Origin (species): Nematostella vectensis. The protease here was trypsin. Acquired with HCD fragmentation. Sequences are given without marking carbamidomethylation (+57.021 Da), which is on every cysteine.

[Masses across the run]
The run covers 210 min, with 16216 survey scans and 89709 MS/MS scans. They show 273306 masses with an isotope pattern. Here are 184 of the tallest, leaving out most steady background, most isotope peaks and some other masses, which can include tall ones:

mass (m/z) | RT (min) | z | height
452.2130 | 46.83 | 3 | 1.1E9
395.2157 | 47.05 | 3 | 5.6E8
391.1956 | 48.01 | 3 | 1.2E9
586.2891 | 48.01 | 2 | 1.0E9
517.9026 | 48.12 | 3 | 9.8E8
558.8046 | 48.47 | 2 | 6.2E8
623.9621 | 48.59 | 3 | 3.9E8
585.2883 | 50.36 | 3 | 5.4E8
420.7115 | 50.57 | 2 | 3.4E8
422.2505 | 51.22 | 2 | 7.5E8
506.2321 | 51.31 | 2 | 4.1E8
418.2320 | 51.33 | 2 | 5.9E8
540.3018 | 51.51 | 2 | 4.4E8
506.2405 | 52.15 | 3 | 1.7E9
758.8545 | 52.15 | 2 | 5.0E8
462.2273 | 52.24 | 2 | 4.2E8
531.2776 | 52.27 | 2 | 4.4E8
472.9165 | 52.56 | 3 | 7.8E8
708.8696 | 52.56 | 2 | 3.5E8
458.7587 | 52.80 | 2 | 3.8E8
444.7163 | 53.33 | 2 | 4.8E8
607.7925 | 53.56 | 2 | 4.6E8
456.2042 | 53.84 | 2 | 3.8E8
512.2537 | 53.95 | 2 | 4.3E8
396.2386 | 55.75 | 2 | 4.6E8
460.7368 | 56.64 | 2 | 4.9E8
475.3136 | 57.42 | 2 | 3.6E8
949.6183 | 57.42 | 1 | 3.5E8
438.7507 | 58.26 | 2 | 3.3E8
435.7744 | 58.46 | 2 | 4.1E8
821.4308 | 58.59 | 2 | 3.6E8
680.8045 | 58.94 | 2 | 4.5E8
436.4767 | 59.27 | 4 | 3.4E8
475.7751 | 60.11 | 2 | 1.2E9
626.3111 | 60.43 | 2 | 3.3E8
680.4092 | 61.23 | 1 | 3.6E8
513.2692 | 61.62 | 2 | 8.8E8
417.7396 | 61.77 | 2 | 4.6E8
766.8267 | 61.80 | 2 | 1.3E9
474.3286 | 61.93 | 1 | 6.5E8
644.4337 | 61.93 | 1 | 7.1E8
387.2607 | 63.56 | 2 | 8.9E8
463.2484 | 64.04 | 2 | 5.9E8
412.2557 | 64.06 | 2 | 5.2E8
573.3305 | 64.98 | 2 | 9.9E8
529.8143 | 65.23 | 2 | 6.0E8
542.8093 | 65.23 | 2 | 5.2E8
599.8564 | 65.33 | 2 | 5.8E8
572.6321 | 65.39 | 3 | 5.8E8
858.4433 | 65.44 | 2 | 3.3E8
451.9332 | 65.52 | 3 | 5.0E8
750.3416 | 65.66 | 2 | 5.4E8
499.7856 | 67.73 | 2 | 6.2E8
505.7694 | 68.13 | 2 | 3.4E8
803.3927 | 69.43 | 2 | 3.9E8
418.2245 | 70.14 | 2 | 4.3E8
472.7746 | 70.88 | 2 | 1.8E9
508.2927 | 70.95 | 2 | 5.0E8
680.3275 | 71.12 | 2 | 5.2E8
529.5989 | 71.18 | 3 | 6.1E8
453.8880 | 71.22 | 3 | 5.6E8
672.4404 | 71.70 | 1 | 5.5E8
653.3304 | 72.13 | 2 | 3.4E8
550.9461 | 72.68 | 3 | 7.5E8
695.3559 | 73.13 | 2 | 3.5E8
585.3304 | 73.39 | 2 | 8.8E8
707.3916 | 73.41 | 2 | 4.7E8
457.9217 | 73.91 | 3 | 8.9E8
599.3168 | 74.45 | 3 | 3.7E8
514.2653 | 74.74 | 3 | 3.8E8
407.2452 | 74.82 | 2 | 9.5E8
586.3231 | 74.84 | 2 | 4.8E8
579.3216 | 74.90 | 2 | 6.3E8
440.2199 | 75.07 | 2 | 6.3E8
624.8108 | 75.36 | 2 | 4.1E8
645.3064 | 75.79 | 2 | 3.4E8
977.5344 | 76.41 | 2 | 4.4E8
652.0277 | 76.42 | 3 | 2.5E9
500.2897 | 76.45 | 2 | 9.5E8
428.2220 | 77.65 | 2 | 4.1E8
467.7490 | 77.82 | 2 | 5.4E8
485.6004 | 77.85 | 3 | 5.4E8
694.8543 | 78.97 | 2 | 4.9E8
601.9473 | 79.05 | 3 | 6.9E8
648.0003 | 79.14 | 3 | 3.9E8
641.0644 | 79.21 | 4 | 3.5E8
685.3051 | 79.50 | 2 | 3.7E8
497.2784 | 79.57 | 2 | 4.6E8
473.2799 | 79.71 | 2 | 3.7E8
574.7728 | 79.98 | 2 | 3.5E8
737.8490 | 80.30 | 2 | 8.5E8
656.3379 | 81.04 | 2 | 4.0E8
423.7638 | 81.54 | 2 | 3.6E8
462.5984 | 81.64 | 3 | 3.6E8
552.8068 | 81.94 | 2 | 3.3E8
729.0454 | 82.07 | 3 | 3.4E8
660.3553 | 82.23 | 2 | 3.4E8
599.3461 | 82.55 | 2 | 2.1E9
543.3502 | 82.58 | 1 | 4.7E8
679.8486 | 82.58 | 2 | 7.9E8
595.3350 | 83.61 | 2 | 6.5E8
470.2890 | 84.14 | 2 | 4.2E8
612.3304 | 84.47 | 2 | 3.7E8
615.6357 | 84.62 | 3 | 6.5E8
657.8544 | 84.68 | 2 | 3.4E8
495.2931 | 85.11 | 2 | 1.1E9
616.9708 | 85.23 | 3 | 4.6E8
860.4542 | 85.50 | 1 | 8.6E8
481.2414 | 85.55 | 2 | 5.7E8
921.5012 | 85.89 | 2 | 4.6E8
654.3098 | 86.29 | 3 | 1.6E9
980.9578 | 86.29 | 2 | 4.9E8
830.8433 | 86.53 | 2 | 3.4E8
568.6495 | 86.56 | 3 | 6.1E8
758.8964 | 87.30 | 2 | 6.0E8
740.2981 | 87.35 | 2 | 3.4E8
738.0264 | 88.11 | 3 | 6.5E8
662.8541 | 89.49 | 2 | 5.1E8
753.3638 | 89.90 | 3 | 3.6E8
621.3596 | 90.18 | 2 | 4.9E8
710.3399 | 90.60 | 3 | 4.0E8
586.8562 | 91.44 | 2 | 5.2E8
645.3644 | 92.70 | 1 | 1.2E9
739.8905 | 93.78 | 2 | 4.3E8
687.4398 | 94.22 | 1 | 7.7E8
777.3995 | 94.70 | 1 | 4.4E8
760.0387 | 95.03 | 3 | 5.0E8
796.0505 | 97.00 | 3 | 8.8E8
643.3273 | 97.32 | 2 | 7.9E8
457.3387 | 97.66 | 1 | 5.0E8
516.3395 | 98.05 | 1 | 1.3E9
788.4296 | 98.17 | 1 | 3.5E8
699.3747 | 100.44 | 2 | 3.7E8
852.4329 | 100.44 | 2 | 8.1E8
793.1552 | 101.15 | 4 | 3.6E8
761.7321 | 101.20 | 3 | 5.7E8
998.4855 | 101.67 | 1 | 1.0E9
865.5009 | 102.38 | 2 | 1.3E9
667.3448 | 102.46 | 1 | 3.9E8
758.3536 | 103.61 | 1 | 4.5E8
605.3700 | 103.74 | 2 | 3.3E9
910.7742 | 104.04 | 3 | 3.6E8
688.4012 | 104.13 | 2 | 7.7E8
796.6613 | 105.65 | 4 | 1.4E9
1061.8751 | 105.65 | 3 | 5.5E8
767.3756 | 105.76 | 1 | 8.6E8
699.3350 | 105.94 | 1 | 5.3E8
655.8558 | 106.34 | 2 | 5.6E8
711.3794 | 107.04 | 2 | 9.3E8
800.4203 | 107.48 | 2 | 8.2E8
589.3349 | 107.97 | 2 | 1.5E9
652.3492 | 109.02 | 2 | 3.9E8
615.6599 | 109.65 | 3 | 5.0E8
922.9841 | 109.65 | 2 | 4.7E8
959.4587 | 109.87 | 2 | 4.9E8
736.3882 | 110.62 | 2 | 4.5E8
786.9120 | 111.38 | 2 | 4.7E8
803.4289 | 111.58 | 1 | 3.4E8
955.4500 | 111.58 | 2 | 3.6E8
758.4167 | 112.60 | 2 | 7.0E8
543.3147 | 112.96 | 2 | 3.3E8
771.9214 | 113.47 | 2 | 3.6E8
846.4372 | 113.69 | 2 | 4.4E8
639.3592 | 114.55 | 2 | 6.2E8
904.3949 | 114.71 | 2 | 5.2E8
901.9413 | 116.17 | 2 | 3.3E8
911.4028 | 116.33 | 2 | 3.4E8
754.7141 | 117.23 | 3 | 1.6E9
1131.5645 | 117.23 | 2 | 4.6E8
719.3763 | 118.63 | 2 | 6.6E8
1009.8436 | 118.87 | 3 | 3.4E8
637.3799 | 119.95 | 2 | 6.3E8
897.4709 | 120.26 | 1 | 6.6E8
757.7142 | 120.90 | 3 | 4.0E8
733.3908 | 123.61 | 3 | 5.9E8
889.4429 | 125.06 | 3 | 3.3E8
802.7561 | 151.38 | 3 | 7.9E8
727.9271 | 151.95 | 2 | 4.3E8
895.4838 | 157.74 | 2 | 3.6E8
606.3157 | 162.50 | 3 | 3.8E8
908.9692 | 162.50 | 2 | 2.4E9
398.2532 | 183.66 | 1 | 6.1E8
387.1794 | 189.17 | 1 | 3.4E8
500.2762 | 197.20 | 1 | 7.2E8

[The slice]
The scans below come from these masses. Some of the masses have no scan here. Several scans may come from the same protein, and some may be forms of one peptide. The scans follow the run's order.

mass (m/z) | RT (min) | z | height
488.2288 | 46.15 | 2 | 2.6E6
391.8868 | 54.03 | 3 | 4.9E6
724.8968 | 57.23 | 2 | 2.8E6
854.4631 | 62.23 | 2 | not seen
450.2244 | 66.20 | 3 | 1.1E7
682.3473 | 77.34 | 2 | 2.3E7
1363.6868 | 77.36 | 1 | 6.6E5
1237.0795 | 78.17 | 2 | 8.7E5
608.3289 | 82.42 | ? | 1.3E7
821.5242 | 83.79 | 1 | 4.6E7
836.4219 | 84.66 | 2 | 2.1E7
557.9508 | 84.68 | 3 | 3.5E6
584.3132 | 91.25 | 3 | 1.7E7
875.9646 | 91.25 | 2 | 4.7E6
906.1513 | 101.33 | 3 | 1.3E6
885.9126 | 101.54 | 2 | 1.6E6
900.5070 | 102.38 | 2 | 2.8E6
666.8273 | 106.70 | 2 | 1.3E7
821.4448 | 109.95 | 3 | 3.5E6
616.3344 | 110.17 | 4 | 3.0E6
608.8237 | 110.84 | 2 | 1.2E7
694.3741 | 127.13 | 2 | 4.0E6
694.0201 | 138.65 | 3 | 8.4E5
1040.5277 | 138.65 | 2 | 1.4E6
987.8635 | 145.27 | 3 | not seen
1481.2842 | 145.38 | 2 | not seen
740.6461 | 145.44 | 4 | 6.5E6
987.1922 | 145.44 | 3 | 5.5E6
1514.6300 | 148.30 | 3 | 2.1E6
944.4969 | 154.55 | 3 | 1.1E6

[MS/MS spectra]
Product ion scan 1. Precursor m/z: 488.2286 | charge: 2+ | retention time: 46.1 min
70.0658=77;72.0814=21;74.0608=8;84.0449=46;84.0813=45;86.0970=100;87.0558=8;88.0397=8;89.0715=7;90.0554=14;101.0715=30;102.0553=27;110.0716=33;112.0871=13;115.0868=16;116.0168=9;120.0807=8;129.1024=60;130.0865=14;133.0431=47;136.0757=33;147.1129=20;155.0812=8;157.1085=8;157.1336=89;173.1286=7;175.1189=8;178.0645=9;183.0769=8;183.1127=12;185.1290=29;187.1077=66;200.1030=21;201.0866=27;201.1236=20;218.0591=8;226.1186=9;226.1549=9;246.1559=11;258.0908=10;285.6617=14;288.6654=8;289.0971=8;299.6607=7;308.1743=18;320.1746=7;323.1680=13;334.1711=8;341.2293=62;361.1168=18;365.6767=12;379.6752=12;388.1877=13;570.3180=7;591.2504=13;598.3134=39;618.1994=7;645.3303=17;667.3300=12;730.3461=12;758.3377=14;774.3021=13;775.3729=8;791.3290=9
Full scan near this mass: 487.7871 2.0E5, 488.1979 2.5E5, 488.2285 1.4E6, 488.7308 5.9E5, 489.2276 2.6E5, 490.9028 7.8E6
Matches:
1. AIRPCCQA: very likely, 95%
Source protein: RNA helicase (NEMVEDRAFT_v1g236625, A7RTJ5)
Matched peaks:
y1 +A 90.06
y6 791.33
b2 +AI 185.13
b3 +R 341.23
b5 +PC 598.31
b5++ 299.66
b6 +C 758.34
b6++ 379.68
y2-H2O 200.10
y2-NH3 201.09
y3-NH3 361.12
y5-NH3 618.20
y6-NH3 774.30
a2 157.13
a5 570.32
a6 730.35
imm. P 70.07
imm. Q-NH3 84.04
imm. L/I 86.10
imm. Q 101.07
imm. R-NH3 112.09
imm. C(cam) 133.04

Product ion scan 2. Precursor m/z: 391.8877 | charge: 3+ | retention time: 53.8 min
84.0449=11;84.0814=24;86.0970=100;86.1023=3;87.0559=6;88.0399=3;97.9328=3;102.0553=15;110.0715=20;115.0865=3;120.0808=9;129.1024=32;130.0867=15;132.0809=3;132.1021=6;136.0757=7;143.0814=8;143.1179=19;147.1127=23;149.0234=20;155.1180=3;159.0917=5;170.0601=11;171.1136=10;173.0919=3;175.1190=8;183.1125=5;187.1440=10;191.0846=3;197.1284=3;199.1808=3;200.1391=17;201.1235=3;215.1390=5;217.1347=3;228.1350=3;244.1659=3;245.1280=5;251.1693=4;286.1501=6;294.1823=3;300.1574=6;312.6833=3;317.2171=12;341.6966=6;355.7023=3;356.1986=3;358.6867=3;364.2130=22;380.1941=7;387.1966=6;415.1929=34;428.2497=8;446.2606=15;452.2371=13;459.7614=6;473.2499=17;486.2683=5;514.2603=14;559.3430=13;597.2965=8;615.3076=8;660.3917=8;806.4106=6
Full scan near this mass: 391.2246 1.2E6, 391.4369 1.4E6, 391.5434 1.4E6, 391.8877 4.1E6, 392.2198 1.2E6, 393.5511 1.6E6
Matches:
1. REEVTLEGIK: near certain, 99%
Source protein: RNA helicase (NEMVEDRAFT_v1g236625, A7RTJ5)
Matched peaks:
y1 +K 147.11
y3 +GI 317.22
y4 +E 446.26
y5 +L 559.34
y6 +T 660.39
b2 +RE 286.15
b3 +E 415.19
b4 +V 514.26
b5 +T 615.31
y1-H2O 129.10
y1-NH3 130.09
y4-H2O 428.25
b5-H2O 597.30
a3 387.20
a4 486.27
internal-GI-CO 143.12
internal-GI 171.11
internal-VT-H2O 183.11
internal-TL-CO 187.14
internal-TL-H2O 197.13
internal-VT 201.12
internal-TL 215.14
imm. E-H2O 84.04
imm. K-NH3 84.08
imm. L/I 86.10
imm. E 102.06

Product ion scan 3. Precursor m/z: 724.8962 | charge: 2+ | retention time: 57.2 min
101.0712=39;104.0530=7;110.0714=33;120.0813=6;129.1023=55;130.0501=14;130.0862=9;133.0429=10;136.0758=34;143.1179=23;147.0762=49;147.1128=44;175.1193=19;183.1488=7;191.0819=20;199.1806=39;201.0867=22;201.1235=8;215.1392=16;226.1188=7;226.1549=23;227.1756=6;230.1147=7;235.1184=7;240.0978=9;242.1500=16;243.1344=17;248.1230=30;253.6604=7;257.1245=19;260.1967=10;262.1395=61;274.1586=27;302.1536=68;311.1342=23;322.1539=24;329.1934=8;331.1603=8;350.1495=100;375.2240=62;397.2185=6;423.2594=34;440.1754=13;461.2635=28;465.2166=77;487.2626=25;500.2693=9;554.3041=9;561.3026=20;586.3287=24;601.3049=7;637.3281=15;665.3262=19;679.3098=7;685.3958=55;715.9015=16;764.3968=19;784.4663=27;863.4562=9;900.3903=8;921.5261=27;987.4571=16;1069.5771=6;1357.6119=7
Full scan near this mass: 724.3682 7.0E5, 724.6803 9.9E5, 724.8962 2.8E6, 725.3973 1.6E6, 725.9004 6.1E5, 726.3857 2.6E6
Matches:
1. LEEGVHVVVGTPGR: near certain, 99%
Source protein: RNA helicase (NEMVEDRAFT_v1g236625, A7RTJ5)
Matched peaks:
y1 +R 175.12
y3 +PG 329.19
y5 +GT 487.26
y6 +V 586.33
y7 +V 685.40
y8 +V 784.47
y9 +H 921.53
y9++ 461.26
b2 +LE 243.13
b6 665.33
b7 +V 764.40
b8 +V 863.46
a2 215.14
a6 637.33
imm. H 110.07

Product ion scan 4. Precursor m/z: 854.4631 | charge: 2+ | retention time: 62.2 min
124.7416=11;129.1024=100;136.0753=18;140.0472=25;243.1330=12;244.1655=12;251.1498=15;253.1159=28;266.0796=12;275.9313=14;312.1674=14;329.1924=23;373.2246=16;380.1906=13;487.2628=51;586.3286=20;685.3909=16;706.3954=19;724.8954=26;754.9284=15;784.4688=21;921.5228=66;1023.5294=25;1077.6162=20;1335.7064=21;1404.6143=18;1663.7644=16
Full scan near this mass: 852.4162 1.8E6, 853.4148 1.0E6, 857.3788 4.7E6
Against scan 3, the neutral mass is about 259.13 Da heavier. The peaks in common include scan 3's y3, y5, y6, y7, y8 and y9. Shifted by that mass: scan 3's b7 to 1023.53 (b9 here).
Matches:
1. MKLEEGVHVVVGTPGR: near certain, 98%
Source protein: RNA helicase (NEMVEDRAFT_v1g236625, A7RTJ5)
Matched peaks:
y3 +PGR 329.19
y5 +GT 487.26
y6 +V 586.33
y7 +V 685.39
y8 +V 784.47
y9 +H 921.52
y11 +GV 1077.62
y13 +EE 1335.71
y14++ +L 724.90
b3 +MKL 373.22
b9 1023.53
y3-NH3 312.17
internal-LE 243.13

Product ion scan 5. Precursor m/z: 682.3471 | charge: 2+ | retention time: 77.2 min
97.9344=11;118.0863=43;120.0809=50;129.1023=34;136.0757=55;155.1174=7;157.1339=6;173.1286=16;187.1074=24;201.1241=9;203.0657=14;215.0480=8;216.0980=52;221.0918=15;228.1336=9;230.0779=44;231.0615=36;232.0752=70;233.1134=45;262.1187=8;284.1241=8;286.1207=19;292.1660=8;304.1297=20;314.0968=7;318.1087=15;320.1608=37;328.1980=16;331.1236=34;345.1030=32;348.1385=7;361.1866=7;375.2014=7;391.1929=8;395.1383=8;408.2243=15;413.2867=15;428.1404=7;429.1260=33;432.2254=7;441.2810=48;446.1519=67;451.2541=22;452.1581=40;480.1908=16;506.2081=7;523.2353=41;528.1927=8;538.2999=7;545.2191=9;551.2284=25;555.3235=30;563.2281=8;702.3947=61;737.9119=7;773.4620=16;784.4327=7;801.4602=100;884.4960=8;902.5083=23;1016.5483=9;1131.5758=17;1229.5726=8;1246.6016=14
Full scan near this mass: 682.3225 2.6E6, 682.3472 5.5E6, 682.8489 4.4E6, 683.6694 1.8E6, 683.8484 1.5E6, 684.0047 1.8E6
Matches:
1. KGAAINFVTNDDV: near certain, 99%
Source protein: RNA helicase (NEMVEDRAFT_v1g236625, A7RTJ5)
Matched peaks:
y1 +V 118.09
y2 +D 233.11
y3 +D 348.14
y5 +TN 563.23
b4 328.20
b5 +I 441.28
b6 +N 555.32
b7 +F 702.39
b8 +V 801.46
b9 +T 902.51
b10 +N 1016.55
b11 +D 1131.58
b12 +D 1246.60
y5-H2O 545.22
b6-NH3 538.30
b8-NH3 784.43
b9-H2O 884.50
b12-NH3 1229.57
a5 413.29
a8 773.46
internal-TND 331.12
internal-NDD 345.10
internal-NFV 361.19
internal-INF 375.20
internal-TNDD 446.15
imm. F 120.08

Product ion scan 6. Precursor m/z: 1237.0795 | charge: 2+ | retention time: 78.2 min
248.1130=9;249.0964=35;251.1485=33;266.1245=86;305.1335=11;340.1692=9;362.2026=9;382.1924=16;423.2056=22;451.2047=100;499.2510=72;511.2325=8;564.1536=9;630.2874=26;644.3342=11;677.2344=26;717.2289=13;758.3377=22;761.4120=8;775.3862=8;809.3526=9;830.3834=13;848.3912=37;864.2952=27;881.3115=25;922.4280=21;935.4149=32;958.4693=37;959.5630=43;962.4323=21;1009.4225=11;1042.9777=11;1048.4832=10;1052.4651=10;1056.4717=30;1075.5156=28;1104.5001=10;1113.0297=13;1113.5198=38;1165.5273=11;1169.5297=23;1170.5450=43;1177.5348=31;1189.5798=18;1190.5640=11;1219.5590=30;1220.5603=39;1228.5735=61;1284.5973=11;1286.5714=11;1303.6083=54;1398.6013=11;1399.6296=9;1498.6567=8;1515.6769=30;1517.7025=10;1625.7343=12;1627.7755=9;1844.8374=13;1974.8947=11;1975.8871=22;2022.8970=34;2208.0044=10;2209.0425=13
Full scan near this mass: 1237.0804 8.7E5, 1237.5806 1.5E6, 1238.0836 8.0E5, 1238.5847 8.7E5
Matches:
1. HQGQPNSVNLNNPDSIQMHLET: near certain, 99%
Source protein: Eukaryotic translation initiation factor 3 subunit A (v1g190699, A7SK48)
Matched peaks:
y4 499.25
y5 +M 630.29
y6 +Q 758.34
y8 +SI 958.47
y10 +PD 1170.55
y11 +N 1284.60
y12 +N 1398.60
y14 +NL 1625.73
y18 2022.90
y20 +GQ 2208.00
y20++ 1104.50
b2 +HQ 266.12
b4 +GQ 451.20
b8 848.39
b9 +N 962.43
b10 +L 1075.52
b11 +N 1189.58
b12 +N 1303.61
b14 +PD 1515.68
b17++ +SIQ 922.43
b18 +M 1974.89
b19++ +H 1056.47
b20++ +L 1113.03
b21++ +E 1177.53
b2-H2O 248.11
b2-NH3 249.10
b3-H2O 305.13
b8-H2O 830.38
b12-NH3 1286.57
b14-NH3 1498.66
a4 423.21
p-NH3++ 1228.57
internal-HL 251.15
internal-MHLE 511.23
b18 M+1 1975.89

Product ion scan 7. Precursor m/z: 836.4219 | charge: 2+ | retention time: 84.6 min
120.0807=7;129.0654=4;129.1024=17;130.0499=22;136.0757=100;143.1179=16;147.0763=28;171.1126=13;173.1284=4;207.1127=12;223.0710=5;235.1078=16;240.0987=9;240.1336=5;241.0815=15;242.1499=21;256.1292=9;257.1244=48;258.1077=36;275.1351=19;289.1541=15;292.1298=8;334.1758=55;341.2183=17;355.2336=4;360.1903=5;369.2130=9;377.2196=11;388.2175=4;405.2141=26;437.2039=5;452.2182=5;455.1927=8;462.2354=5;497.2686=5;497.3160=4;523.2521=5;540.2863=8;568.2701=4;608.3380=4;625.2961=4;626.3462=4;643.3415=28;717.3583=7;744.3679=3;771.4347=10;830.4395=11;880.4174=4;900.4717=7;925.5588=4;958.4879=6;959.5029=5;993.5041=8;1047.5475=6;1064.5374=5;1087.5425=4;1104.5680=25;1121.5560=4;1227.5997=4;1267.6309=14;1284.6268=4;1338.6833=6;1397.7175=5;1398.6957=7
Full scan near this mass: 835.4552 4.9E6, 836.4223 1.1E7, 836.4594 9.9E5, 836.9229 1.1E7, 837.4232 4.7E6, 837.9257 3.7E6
Matches:
1. GIYAYGFEKPSAIQQ: near certain, 99%
Source protein: RNA helicase (NEMVEDRAFT_v1g236625, A7RTJ5)
Matched peaks:
y1 +Q 147.08
y2 +Q 275.14
y3 +I 388.22
y6 +PSA 643.34
y7 +K 771.43
y8 +E 900.47
y9 +F 1047.55
y10 +G 1104.57
y11 +Y 1267.63
b2 +GI 171.11
b3 +Y 334.18
b4 +A 405.21
b5 +Y 568.27
b6 +G 625.30
b12 1284.63
b13 +I 1397.72
y1-H2O 129.07
y1-NH3 130.05
y2-H2O 257.12
y2-NH3 258.11
y7-H2O++ 377.22
y10-NH3 1087.54
a2 143.12
internal-YA-CO 207.11
internal-YA 235.11
internal-IQ 242.15
internal-PSA 256.13
internal-AYG 292.13
internal-PSAI 369.21
internal-YAYG 455.19
internal-GFEK 462.24
internal-PSAIQ 497.27
imm. F 120.08
imm. Y 136.08

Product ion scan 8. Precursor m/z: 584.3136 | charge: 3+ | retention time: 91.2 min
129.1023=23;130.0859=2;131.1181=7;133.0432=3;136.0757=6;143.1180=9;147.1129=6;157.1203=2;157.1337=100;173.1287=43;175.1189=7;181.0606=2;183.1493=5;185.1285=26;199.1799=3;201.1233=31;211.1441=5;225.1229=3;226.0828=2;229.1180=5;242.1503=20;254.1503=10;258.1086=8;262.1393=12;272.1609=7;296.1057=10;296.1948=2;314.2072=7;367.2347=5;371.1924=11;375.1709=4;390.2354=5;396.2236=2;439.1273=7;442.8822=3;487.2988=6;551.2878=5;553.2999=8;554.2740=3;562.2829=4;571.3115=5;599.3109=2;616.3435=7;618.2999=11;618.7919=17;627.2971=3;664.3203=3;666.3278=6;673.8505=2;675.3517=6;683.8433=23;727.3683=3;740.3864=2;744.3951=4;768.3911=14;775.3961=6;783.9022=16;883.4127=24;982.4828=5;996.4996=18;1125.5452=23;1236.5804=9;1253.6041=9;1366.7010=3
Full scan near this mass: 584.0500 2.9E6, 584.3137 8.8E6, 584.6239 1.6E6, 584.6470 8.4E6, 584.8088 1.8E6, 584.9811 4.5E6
Matches:
1. AISILQEIDTNYKDK: near certain, 99%
Source protein: RNA helicase (NEMVEDRAFT_v1g236625, A7RTJ5)
Matched peaks:
y1 +K 147.11
y2 +D 262.14
y3 +K 390.24
y4 +Y 553.30
y6 +TN 768.39
y7 +D 883.41
y8 +I 996.50
y9 +E 1125.55
y10 +Q 1253.60
y10++ 627.30
y11 +L 1366.70
y11++ 683.84
y12++ +I 740.39
y13++ +S 783.90
b2 +AI 185.13
b3 +S 272.16
y1-H2O 129.10
y1-NH3 130.09
y9-H2O++ 554.27
y10-NH3 1236.58
y10-H2O++ 618.30
y10-NH3++ 618.79
y13-NH3++ 775.40
b3-H2O 254.15
b4-H2O 367.23
a2 157.13
internal-IS-CO 173.13
internal-IS 201.12
internal-ID 229.12
internal-LQ 242.15
internal-QE 258.11
internal-ISI-H2O 296.19
internal-ISI 314.21
internal-LQE 371.19
imm. Y 136.08

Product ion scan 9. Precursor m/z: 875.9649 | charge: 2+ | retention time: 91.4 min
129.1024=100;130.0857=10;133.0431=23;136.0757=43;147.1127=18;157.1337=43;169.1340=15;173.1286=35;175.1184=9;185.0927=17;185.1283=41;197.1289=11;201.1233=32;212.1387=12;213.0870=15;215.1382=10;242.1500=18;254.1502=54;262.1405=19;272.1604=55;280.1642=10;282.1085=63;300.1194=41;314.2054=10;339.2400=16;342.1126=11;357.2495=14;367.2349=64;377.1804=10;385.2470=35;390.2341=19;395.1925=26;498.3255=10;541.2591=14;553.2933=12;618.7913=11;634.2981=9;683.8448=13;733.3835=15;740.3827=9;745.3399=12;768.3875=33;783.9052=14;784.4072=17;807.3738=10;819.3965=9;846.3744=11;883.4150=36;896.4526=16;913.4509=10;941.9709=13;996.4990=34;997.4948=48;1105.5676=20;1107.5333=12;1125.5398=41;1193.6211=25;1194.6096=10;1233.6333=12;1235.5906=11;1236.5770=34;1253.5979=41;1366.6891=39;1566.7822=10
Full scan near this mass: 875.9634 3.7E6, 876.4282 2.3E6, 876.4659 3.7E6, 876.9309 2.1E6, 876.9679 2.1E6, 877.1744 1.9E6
The same neutral mass as scan 8, in a different charge state and at about the same time. Shared peaks include that scan's y7, y8, y9, y10, y11, y11++, y12++ and y13++.
Matches:
1. AISILQEIDTNYKDK: near certain, 99%
Source protein: RNA helicase (NEMVEDRAFT_v1g236625, A7RTJ5)
Matched peaks:
y1 +K 147.11
y2 +D 262.14
y3 +K 390.23
y4 +Y 553.29
y6 +TN 768.39
y7 +D 883.42
y8 +I 996.50
y9 +E 1125.54
y10 +Q 1253.60
y11 +L 1366.69
y11++ 683.84
y12++ +I 740.38
y13++ +S 783.91
b2 +AI 185.13
b3 +S 272.16
b4 +I 385.25
b5 +L 498.33
y1-H2O 129.10
y1-NH3 130.09
y9-H2O 1107.53
y10-H2O 1235.59
y10-NH3 1236.58
y10-NH3++ 618.79
b3-H2O 254.15
b4-H2O 367.23
a2 157.13
a4 357.25
internal-IS-CO 173.13
internal-IS 201.12
internal-LQ 242.15
internal-ISI 314.21
imm. Y 136.08
y13++ M+1 784.41

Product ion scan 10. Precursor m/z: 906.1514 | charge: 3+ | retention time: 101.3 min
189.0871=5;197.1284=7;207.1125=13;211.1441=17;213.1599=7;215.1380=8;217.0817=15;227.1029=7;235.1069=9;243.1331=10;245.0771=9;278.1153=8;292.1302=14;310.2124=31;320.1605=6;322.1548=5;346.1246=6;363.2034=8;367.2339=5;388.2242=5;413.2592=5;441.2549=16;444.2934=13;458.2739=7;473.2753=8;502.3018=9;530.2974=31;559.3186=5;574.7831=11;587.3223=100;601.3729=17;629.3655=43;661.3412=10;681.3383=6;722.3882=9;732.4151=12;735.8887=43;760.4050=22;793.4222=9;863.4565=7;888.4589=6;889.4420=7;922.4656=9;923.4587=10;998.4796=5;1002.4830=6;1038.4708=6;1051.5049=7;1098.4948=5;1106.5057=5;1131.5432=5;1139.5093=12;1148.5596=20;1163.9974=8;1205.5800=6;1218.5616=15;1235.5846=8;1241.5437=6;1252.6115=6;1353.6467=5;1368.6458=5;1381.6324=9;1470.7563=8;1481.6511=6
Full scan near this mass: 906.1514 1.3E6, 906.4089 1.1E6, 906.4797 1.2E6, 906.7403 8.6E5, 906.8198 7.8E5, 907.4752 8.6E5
Matches:
1. IVEVVKDQPALGLTITDNGAGCAFVK at M+1: likely, 80%
2. something else: long shot, 20%
Source protein: PDZ domain-containing protein (NEMVEDRAFT_v1g93093, A7RTU0), if the peptide is right
Matched peaks:
y3++ +FVK 197.13
y6 +GCA 681.34
y9 +NGA 923.46
y10 +D 1038.47
y11 +T 1139.51
y12 +I 1252.61
y13 +T 1353.65
b2 +IV 213.16
b14++ 732.42
y12-NH3 1235.58

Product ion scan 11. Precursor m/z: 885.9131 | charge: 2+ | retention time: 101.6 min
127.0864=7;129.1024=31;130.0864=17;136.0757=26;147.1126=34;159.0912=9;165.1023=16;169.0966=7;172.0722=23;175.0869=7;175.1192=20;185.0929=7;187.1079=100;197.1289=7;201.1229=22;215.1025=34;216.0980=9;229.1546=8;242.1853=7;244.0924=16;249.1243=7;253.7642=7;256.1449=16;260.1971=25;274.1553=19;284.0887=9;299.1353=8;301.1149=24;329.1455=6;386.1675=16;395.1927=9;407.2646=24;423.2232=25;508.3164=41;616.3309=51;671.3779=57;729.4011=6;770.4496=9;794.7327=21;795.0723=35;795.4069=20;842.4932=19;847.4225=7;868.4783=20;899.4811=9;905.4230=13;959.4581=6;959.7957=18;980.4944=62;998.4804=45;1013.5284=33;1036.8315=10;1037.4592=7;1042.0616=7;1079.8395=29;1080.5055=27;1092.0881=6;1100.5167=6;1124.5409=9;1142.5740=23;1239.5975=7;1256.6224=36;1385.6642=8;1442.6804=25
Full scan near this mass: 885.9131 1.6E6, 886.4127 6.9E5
Matches:
1. DVNGENENEVYTFLK: near certain, 99%
Source protein: Uncharacterized protein (NEMVEDRAFT_v1g9969, A8DVR7)
Matched peaks:
y1 +K 147.11
y2 +L 260.20
y3 +F 407.26
y4 +T 508.32
y5 +Y 671.38
y6 +V 770.45
y7 +E 899.48
y8 +N 1013.53
y9 +E 1142.57
y10 +N 1256.62
y11 +E 1385.66
y12 +G 1442.68
b2 +DV 215.10
b3 +N 329.15
b4 +G 386.17
y1-H2O 129.10
y1-NH3 130.09
y2-H2O 242.19
y10-NH3 1239.60
a2 187.11
internal-NG 172.07
internal-EN-CO 216.10
internal-EN 244.09
internal-TF 249.12
internal-NGE 301.11
imm. Y 136.08

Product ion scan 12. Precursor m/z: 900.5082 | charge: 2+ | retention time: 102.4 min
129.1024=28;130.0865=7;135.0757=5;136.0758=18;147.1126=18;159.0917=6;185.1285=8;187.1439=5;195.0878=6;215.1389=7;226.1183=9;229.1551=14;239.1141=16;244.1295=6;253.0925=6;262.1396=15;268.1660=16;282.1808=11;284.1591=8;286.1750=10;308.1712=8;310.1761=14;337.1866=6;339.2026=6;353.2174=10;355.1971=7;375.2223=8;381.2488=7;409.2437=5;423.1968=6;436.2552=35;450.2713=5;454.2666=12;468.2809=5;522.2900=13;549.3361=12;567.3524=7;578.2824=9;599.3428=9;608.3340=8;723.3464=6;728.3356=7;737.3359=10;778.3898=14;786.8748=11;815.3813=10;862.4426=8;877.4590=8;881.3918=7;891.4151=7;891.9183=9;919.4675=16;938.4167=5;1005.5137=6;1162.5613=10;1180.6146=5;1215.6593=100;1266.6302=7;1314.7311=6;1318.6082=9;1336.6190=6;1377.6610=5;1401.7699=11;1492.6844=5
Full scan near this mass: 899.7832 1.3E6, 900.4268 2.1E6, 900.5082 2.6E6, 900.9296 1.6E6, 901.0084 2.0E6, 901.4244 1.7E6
Matches:
1. LATLSVPIQVSLSNTEK: near certain, 99%
Source protein: Eukaryotic translation initiation factor 3 subunit A (v1g190699, A7SK48)
Matched peaks:
y1 +K 147.11
y5 578.28
y7 +SL 778.39
y8 +V 877.46
y9 +Q 1005.51
y11 +PI 1215.66
y11++ 608.33
y12 +V 1314.73
y13 +S 1401.77
b2 +LA 185.13
b3 +T 286.18
y1-H2O 129.10
y1-NH3 130.09
b3-H2O 268.17
b4-H2O 381.25
b5-H2O 468.28
b6-H2O 567.35
internal-SVP 284.16
internal-PIQ 339.20

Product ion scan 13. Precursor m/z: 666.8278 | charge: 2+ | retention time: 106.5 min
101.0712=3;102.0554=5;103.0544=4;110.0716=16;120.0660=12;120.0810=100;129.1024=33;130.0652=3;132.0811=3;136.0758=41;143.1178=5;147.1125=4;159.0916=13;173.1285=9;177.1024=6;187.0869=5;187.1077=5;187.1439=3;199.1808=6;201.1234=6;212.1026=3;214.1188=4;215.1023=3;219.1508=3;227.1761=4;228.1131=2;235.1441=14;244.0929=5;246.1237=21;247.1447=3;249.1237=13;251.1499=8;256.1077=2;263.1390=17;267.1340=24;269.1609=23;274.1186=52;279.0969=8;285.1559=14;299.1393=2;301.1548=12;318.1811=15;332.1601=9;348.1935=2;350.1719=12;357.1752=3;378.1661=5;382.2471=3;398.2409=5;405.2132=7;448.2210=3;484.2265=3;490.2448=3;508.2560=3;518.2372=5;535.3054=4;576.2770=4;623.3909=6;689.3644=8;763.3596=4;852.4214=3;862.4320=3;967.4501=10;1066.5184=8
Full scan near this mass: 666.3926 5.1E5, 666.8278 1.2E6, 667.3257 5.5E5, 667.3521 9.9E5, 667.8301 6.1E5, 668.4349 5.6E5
Matches:
1. GFKDQIYDVFT: near certain, 99%
Source protein: RNA helicase (NEMVEDRAFT_v1g236625, A7RTJ5)
Matched peaks:
y1 +T 120.07
y2 +F 267.13
b4 448.22
b5 +Q 576.28
b6 +I 689.36
b7 +Y 852.42
b8 +D 967.45
b8++ 484.23
b9 +V 1066.52
y1-H2O 102.06
y2-H2O 249.12
y3-H2O 348.19
b2-H2O 187.09
a2 177.10
internal-DQI 357.18
internal-YDV 378.17
internal-QIY 405.21
imm. Q 101.07
imm. F 120.08
imm. Y 136.08

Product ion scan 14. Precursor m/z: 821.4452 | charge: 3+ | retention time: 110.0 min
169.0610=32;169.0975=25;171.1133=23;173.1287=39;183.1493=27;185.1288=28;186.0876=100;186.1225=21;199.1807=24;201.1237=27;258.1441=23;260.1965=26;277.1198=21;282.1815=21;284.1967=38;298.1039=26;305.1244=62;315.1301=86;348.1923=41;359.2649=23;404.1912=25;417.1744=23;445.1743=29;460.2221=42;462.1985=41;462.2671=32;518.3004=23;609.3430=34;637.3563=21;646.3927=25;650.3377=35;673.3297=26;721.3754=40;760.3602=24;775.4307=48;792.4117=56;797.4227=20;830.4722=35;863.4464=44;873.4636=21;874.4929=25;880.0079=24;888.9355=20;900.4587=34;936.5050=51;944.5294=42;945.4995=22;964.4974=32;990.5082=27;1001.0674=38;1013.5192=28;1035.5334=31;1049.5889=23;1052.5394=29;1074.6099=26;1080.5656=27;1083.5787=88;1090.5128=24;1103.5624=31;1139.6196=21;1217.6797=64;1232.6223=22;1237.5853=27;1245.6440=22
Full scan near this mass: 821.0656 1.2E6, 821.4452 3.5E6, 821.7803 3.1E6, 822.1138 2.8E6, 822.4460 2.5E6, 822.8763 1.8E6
Matches:
1. ANEFIEVGKKEPALDALYDVIK: near certain, 99%
Source protein: Eukaryotic translation initiation factor 3 subunit A (v1g190699, A7SK48)
Matched peaks:
y2 +IK 260.20
y3 +V 359.26
y5 +YD 637.36
y8 +DAL 936.51
y9 +L 1049.59
y11 +PA 1217.68
y11++ 609.34
y15++ 830.47
y16++ +V 880.01
y17++ +E 944.53
y18++ +I 1001.07
y19++ +F 1074.61
b2 +AN 186.09
b3 +E 315.13
b4 +F 462.20
b11 1245.64
b19++ 1052.54
b2-NH3 169.06
b3-NH3 298.10
b4-NH3 445.17
internal-PAL 282.18
internal-ALY 348.19

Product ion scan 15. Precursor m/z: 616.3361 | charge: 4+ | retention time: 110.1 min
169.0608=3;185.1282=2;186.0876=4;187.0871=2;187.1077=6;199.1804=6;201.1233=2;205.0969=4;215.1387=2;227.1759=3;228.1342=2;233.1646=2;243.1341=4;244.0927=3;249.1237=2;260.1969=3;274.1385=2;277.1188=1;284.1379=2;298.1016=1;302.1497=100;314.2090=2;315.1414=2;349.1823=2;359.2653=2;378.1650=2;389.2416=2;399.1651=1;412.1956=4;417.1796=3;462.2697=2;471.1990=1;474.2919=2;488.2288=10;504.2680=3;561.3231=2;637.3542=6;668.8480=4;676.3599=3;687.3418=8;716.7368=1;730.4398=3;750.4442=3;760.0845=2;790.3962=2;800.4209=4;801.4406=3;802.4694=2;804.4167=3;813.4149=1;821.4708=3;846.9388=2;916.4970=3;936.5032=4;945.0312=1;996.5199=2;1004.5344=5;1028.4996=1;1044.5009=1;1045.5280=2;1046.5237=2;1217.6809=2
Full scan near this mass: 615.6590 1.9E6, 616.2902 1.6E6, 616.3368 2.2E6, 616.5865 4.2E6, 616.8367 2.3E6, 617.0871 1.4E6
The same neutral mass as scan 14, in a different charge state and at about the same time. The peaks in common include that scan's b2, y2, y3, y5, y8 and y11.
Matches:
1. ANEFIEVGKKEPALDALYDVIK: very likely, 90%
Source protein: Eukaryotic translation initiation factor 3 subunit A (v1g190699, A7SK48)
Matched peaks:
y2 +IK 260.20
y3 +V 359.27
y4 +D 474.29
y5 +Y 637.35
y6 +L 750.44
y7 +A 821.47
y8 +D 936.50
y11 +PAL 1217.68
y19+++ 716.74
b2 +AN 186.09
b2-NH3 169.06
b3-NH3 298.10

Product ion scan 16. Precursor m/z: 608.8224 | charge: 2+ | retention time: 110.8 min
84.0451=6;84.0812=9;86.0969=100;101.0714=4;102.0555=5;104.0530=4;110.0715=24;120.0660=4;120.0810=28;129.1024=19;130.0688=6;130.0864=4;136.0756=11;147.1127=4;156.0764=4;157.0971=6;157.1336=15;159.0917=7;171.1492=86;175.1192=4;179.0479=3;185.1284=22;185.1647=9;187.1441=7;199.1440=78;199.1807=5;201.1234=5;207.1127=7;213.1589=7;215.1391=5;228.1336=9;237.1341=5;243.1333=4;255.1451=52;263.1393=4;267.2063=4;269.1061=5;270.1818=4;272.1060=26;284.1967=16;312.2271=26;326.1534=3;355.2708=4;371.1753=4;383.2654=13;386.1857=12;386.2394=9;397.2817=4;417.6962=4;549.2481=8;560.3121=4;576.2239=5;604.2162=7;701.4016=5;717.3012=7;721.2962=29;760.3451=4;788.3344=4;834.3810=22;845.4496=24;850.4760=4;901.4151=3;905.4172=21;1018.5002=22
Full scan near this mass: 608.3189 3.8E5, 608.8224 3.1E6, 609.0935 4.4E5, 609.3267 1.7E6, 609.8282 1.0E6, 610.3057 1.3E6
Matches:
1. VVLALGDYMHV: near certain, 99%
Source protein: RNA helicase (NEMVEDRAFT_v1g236625, A7RTJ5)
Matched peaks:
y2 +HV 255.15
y3 +M 386.19
y4 +Y 549.25
y6 +GD 721.30
y7 +L 834.38
y7++ 417.70
y8 +A 905.42
y9 +L 1018.50
b2 +VV 199.14
b3 +L 312.23
b4 +A 383.27
y2-H2O 237.13
a2 171.15
a4 355.27
internal-LA-CO 157.13
internal-LA 185.13
internal-VL-CO 185.16
internal-VL 213.16
internal-MH 269.11
internal-VLA 284.20
internal-VLAL 397.28
imm. L/I 86.10
imm. M 104.05
imm. H 110.07
imm. Y 136.08

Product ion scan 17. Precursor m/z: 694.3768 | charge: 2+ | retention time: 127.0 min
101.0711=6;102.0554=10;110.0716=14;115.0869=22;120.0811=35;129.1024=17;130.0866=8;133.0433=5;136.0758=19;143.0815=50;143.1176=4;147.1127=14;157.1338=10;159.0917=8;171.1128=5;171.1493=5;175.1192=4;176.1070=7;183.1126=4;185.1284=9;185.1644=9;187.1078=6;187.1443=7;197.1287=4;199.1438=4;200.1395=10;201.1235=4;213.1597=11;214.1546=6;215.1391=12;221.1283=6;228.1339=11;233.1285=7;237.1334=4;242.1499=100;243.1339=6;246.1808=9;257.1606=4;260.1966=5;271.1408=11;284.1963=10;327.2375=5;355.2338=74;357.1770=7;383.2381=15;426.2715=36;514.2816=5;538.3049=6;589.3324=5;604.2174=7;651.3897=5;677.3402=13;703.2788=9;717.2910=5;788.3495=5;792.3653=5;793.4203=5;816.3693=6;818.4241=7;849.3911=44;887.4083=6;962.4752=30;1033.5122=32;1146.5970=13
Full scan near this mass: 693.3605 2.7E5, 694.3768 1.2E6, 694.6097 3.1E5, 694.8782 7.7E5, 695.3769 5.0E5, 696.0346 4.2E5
Matches:
1. [Carbamyl]-VVLALGDYMHVK: very likely, 90%
Source protein: RNA helicase (NEMVEDRAFT_v1g236625, A7RTJ5)
Matched peaks:
y1 +K 147.11
y2 +V 246.18
y3 +H 383.24
y4 +M 514.28
y5 +Y 677.34
y6 +D 792.37
y7 +G 849.39
y8 +L 962.48
y9 +A 1033.51
y10 +L 1146.60
b1 +[Carbamyl]-V 143.08
b2 +V 242.15
b3 +L 355.23
b4 +A 426.27
y1-H2O 129.10
y1-NH3 130.09
a1 115.09
a2 214.15
a3 327.24
internal-LG-CO 143.12
internal-LA-CO 157.13
internal-LG 171.11
internal-LA 185.13
internal-VL-CO 185.16
internal-VL 213.16
internal-HV 237.13
internal-VLA 284.20
internal-ALGD 357.18
imm. H 110.07
imm. Y 136.08

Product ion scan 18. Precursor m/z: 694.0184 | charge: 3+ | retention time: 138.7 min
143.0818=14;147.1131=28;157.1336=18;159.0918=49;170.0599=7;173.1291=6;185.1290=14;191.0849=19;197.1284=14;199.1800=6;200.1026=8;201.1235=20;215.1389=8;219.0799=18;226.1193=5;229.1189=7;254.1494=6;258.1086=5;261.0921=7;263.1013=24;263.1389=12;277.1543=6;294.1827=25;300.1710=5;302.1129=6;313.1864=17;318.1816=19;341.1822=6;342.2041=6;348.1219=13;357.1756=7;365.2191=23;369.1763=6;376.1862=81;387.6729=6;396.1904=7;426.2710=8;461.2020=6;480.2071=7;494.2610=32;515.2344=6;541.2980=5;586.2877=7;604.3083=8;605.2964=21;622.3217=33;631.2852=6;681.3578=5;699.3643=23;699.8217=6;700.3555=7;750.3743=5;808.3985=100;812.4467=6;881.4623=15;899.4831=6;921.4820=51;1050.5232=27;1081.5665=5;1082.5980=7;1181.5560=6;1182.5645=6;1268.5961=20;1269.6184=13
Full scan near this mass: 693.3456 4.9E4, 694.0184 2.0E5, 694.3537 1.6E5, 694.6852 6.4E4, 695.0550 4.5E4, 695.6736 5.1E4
Matches:
1. LAQLDSAISMELWQEAFK: near certain, 99%
Source protein: Eukaryotic translation initiation factor 3 subunit A (v1g190699, A7SK48)
Matched peaks:
y1 +K 147.11
y2 +F 294.18
y3 +A 365.22
y4 +E 494.26
y5 +Q 622.32
y6 +W 808.40
y7 +L 921.48
y8 +E 1050.52
y9 +M 1181.56
y10 +S 1268.60
b2 +LA 185.13
b3 +Q 313.19
b4 +L 426.27
b5 +D 541.30
b7 +SA 699.36
b8 +I 812.45
b9 +S 899.48
y2-NH3 277.15
y5-H2O 604.31
y5-NH3 605.30
y6-NH3++ 396.19
b7-H2O 681.36
b9-H2O 881.46
a2 157.13
internal-IS-CO 173.13
internal-SM-CO 191.08
internal-AQ 200.10
internal-IS 201.12
internal-SM 219.08
internal-LD 229.12
internal-QE 258.11
internal-ME 261.09
internal-LW 300.17
internal-SME 348.12
internal-QLD 357.18
imm. W 159.09
y9 M+1 1182.56

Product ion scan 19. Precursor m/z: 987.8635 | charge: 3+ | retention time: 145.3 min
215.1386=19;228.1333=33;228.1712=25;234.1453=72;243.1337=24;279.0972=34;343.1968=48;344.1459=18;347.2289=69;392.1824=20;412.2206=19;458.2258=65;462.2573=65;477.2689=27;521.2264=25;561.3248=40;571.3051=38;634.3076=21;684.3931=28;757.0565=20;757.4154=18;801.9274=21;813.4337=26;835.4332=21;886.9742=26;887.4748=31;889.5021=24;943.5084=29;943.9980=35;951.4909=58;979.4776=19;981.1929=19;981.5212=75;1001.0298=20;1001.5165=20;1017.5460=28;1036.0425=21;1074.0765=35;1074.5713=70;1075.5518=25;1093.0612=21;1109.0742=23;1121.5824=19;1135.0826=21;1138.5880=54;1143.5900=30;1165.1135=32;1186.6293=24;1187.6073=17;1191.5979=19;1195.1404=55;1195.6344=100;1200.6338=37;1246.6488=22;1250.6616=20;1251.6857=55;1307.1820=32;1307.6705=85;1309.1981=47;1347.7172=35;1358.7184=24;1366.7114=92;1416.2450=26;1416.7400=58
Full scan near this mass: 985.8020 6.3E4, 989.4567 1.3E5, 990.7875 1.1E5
Matches:
1. KVDDLLENFLGIRDEELANTLVDLSK at M+2: near certain, 99%
Source protein: PDZ domain-containing protein (NEMVEDRAFT_v1g93093, A7RTU0)
Matched peaks:
y2 +SK 234.15
y3 +L 347.23
y4 +D 462.26
y5 +V 561.32
y8 +NTL 889.50
y14++ 801.93
y16++ +GI 886.97
y17++ +L 943.51
y19++ +NF 1074.08
y20++ +E 1138.59
y21++ +L 1195.14
y22++ +L 1251.69
y23++ +D 1309.20
y24++ +D 1366.71
y25++ +V 1416.25
b2 +KV 228.17
b3 +D 343.20
b4 +D 458.23
b5 +L 571.31
b6 +L 684.39
b7 +E 813.43
b13++ 757.42
b18++ 1036.04
b19++ +N 1093.06
b20++ +T 1143.59
b23++ +LVD 1307.18
y21-NH3++ 1186.63
b20-NH3++ 1135.08
b21-NH3++ 1191.60
p-H2O+++ 981.19
p-NH3+++ 981.52
internal-TL 215.14
internal-LE 243.13
internal-DDL 344.15
y16++ M+1 887.47
y19++ M+1 1074.57
y21++ M+1 1195.63
y25++ M+1 1416.74

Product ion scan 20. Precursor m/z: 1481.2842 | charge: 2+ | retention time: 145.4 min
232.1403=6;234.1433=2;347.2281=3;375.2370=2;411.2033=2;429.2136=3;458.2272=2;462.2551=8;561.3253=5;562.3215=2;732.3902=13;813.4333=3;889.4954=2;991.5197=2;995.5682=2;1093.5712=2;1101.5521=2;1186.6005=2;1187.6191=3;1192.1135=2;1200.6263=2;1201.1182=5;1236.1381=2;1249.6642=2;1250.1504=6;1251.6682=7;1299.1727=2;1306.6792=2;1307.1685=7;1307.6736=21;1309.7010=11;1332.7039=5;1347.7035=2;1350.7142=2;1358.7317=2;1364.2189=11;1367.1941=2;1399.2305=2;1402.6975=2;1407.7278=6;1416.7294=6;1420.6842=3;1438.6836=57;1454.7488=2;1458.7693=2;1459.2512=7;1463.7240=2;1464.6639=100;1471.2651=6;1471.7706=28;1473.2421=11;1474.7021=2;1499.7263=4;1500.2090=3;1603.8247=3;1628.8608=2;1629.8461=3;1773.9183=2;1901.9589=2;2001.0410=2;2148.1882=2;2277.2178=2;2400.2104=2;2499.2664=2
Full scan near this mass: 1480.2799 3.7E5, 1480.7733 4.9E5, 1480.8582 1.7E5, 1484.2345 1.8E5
Matches:
1. KVDDLLENFLGIRDEELAN[Deamidated]TLVDLSK at M+1: very likely, 85%
2. something else: long shot, 15%
Source protein: PDZ domain-containing protein (NEMVEDRAFT_v1g93093, A7RTU0)
Matched peaks:
y2 +SK 234.14
y3 +L 347.23
y4 +D 462.26
y5 +V 561.33
y12 1332.70
y14 +RD 1603.82
y16 +GI 1773.92
y23++ 1309.70
y24++ +D 1367.19
y25++ +V 1416.73
b4 458.23
b7 +LLE 813.43
b10 +NFL 1187.62
b14 1628.86
b19++ 1093.57
b21 +TL 2400.21
b21++ 1200.63
b22 +V 2499.27
b22++ 1250.15
b23++ +D 1307.67
b24++ +L 1364.22
b25++ +S 1407.73
y11-NH3 1186.60
b17-H2O++ 991.52
b21-NH3++ 1192.11
b23-NH3++ 1299.17
b25-NH3++ 1399.23
p-H2O++ 1471.77
b21++ M+1 1201.12

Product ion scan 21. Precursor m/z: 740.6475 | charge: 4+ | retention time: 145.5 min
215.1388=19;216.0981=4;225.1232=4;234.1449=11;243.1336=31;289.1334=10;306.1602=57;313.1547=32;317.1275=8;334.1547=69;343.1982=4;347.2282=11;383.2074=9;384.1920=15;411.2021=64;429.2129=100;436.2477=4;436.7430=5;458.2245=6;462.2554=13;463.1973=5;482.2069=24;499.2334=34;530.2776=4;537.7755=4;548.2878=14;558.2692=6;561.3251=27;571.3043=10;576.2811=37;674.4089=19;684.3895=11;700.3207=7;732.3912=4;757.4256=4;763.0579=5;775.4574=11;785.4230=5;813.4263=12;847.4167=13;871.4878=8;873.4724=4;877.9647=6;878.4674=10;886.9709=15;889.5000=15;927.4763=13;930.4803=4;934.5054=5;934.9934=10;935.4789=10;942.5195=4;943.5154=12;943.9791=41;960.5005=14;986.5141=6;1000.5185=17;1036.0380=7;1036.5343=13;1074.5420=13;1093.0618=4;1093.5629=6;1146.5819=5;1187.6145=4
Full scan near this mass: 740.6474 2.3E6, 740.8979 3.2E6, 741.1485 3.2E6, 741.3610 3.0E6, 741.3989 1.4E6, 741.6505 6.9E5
Matches:
1. KVDDLLENFLGIRDEELANTLVDLSK: near certain, 99%
Source protein: PDZ domain-containing protein (NEMVEDRAFT_v1g93093, A7RTU0)
Matched peaks:
y2 +SK 234.14
y3 +L 347.23
y4 +D 462.26
y5 +V 561.33
y6 +L 674.41
y7 +T 775.46
y8 +N 889.50
y16++ 886.97
y17++ +L 943.52
b3 +KVD 343.20
b4 +D 458.22
b5 +L 571.30
b6 +L 684.39
b7 +E 813.43
b8 +N 927.48
b9 +F 1074.54
b9++ 537.78
b13++ 757.43
b16++ +DEE 943.98
b17++ +L 1000.52
b18++ +A 1036.04
b19++ +N 1093.06
y8-H2O 871.49
y8-H2O++ 436.25
y8-NH3++ 436.74
y9-H2O 942.52
y16-H2O++ 877.96
y16-NH3++ 878.47
y17-H2O++ 934.51
y17-NH3++ 934.99
b18++ M+1 1036.53
b19++ M+1 1093.56

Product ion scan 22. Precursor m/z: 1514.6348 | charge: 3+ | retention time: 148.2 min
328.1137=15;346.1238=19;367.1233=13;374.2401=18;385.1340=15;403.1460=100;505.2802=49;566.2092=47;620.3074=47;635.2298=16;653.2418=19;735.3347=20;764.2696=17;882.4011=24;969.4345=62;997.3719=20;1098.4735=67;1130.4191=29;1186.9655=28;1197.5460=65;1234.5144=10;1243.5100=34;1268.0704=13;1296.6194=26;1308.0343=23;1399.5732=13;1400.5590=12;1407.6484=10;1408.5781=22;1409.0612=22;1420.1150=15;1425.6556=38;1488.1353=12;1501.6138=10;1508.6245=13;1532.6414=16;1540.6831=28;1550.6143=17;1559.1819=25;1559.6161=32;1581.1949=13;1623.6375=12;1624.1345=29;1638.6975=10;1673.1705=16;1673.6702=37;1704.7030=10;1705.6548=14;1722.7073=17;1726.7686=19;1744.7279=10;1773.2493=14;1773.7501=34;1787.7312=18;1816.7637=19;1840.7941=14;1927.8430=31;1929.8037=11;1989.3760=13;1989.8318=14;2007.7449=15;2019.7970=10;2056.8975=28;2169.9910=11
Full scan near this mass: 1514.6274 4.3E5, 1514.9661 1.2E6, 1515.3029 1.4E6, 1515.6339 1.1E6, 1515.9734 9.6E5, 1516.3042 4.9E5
Matches:
1. [Acetyl]-SSEGYSEQSGPDDVSHGMDHDLIESNWDEVVESFDDMNLK: near certain, 99%
Source protein: RNA helicase (NEMVEDRAFT_v1g236625, A7RTJ5)
Matched peaks:
y3 +NLK 374.24
y4 +M 505.28
y5 +D 620.31
y6 +D 735.33
y7 +F 882.40
y8 +S 969.43
y9 +E 1098.47
y10 +V 1197.55
y11 +V 1296.62
y12 +E 1425.66
y13 +D 1540.68
y14 +W 1726.77
y15 +N 1840.79
y16 +S 1927.84
y17 +E 2056.90
y18 +I 2169.99
y21++ +HDL 1268.07
y25++ 1488.14
y27++ +VS 1581.19
y28++ +D 1638.70
y30++ +PD 1744.73
y31++ +G 1773.25
y32++ +S 1816.76
b3 +[Acetyl]-SSE 346.12
b4 +G 403.15
b5 +Y 566.21
b6 +S 653.24
b9 +EQS 997.37
b19 2007.74
b21++ +HD 1130.42
b22++ +L 1186.97
b23++ +I 1243.51
b24++ +E 1308.03
b26++ +SN 1408.58
b27++ +W 1501.61
b29++ +DE 1623.64
b30++ +V 1673.17
b31++ +V 1722.71
y12-H2O 1407.65
b3-H2O 328.11
b4-H2O 385.13
b6-H2O 635.23
b7-H2O 764.27
b23-H2O++ 1234.51
b26-H2O++ 1399.57
b28-NH3++ 1550.61
p-H2O+++ 1508.62
b29++ M+1 1624.13
b30++ M+1 1673.67
y31++ M+1 1773.75

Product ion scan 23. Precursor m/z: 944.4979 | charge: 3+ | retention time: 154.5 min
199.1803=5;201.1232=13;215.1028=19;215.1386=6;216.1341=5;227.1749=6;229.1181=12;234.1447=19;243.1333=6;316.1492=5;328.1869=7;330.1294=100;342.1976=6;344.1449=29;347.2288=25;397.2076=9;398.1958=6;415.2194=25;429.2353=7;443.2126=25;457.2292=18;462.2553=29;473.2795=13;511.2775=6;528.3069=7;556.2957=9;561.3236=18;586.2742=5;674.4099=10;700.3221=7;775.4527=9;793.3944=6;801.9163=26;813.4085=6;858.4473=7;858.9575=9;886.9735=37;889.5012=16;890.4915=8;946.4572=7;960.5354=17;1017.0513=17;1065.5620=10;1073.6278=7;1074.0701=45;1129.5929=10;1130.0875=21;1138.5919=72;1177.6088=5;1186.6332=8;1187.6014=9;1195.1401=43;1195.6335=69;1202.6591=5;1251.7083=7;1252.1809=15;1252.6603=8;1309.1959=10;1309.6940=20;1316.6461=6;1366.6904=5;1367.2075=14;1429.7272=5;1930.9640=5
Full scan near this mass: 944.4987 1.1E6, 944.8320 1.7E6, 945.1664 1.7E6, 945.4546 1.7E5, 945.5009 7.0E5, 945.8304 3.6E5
Compared with scan 21, the neutral mass is about 128.09 Da lighter. The peaks in common include that scan's y2, y3, y4, y5, y6, y7, y8 and y16++. Shifted by that mass: scan 21's b3 to 215.10 (b2 here), b4 to 330.13 (b3 here), b5 to 443.21 (b4 here), b6 to 556.30 (b5 here), b9 to 946.46 (b8 here).
Matches:
1. VDDLLENFLGIRDEELANTLVDLSK: near certain, 99%
Source protein: PDZ domain-containing protein (NEMVEDRAFT_v1g93093, A7RTU0)
Matched peaks:
y2 +SK 234.14
y3 +L 347.23
y4 +D 462.26
y5 +V 561.32
y6 +L 674.41
y7 +T 775.45
y8 +N 889.50
y9 +A 960.54
y10 +L 1073.63
y11 +E 1202.66
y14++ +RDE 801.92
y16++ +GI 886.97
y18++ +FL 1017.05
y19++ +N 1074.07
y20++ +E 1138.59
y21++ +L 1195.14
y23++ +DL 1309.20
y24++ +D 1366.69
b2 +VD 215.10
b3 +D 330.13
b4 +L 443.21
b5 +L 556.30
b8 +ENF 946.46
y2-H2O 216.13
y10-H2O++ 528.31
y13-NH3 1429.73
y14-NH3++ 793.39
y19-NH3++ 1065.56
y20-H2O++ 1129.59
y20-NH3++ 1130.09
y21-NH3++ 1186.63
a4 415.22
internal-LL-CO 199.18
internal-LS 201.12
internal-TL 215.14
internal-LL 227.17
internal-DL 229.12
internal-LE 243.13
internal-DLS 316.15
internal-LVD 328.19
internal-DDL 344.14
internal-TLVD 429.24
internal-DDLL 457.23
y21++ M+1 1195.63
y23++ M+1 1309.69

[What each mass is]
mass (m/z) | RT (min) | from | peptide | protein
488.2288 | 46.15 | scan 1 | AIRPCCQA | RNA helicase (A7RTJ5)
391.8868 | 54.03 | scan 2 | REEVTLEGIK | RNA helicase (A7RTJ5)
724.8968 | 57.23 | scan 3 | LEEGVHVVVGTPGR | RNA helicase (A7RTJ5)
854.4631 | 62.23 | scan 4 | MKLEEGVHVVVGTPGR | RNA helicase (A7RTJ5)
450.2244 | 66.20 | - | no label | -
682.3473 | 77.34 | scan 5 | KGAAINFVTNDDV | RNA helicase (A7RTJ5)
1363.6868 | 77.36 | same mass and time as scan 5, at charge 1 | KGAAINFVTNDDV | RNA helicase (A7RTJ5)
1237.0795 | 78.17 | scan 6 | HQGQPNSVNLNNPDSIQMHLET | v1g190699
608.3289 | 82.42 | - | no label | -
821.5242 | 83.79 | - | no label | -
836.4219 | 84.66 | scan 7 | GIYAYGFEKPSAIQQ | RNA helicase (A7RTJ5)
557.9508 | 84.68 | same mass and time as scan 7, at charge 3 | GIYAYGFEKPSAIQQ | RNA helicase (A7RTJ5)
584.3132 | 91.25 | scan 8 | AISILQEIDTNYKDK | RNA helicase (A7RTJ5)
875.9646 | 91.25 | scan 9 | AISILQEIDTNYKDK | RNA helicase (A7RTJ5)
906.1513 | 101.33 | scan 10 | IVEVVKDQPALGLTITDNGAGCAFVK at M+1 (uncertain) | PDZ domain-containing protein (A7RTU0), if the peptide is right
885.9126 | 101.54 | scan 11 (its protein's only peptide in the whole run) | DVNGENENEVYTFLK | Uncharacterized protein (A8DVR7) (rests on one peptide)
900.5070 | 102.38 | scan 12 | LATLSVPIQVSLSNTEK | v1g190699
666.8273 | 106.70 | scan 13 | GFKDQIYDVFT | RNA helicase (A7RTJ5)
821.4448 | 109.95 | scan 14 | ANEFIEVGKKEPALDALYDVIK | v1g190699
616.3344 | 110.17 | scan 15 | ANEFIEVGKKEPALDALYDVIK | v1g190699
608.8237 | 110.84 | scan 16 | VVLALGDYMHV | RNA helicase (A7RTJ5)
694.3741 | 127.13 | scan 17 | [Carbamyl]-VVLALGDYMHVK | RNA helicase (A7RTJ5)
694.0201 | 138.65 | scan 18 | LAQLDSAISMELWQEAFK | v1g190699
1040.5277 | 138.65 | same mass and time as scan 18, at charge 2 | LAQLDSAISMELWQEAFK | v1g190699
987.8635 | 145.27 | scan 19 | KVDDLLENFLGIRDEELANTLVDLSK at M+2 | PDZ domain-containing protein (A7RTU0)
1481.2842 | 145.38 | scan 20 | KVDDLLENFLGIRDEELAN[Deamidated]TLVDLSK at M+1 | PDZ domain-containing protein (A7RTU0)
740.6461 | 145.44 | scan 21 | KVDDLLENFLGIRDEELANTLVDLSK | PDZ domain-containing protein (A7RTU0)
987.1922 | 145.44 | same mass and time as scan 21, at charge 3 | KVDDLLENFLGIRDEELANTLVDLSK | PDZ domain-containing protein (A7RTU0)
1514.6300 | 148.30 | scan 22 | [Acetyl]-SSEGYSEQSGPDDVSHGMDHDLIESNWDEVVESFDDMNLK | RNA helicase (A7RTJ5)
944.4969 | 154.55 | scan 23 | VDDLLENFLGIRDEELANTLVDLSK | PDZ domain-containing protein (A7RTU0)

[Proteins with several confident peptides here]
- Scans 1, 2, 3, 4, 5, 7, 8, 9, 13, 16, 17 and 22: 11 peptides of RNA helicase (NEMVEDRAFT_v1g236625, A7RTJ5). These scans cover residues 2-41, 47-61, 63-70, 88-102, 126-137, 152-167, 197-207, 244-253 and 375-387 of its 412 residues.
- Scans 6, 12, 14, 15 and 18: 4 peptides of Eukaryotic translation initiation factor 3 subunit A (v1g190699, A7SK48). These scans cover residues 15-36, 219-240, 242-259 and 332-348 of its 953 residues.
- Scans 19, 20, 21 and 23: 2 peptides of PDZ domain-containing protein (NEMVEDRAFT_v1g93093, A7RTU0). These scans cover residues 227-252 of its 296 residues. Scan 10 may belong here too.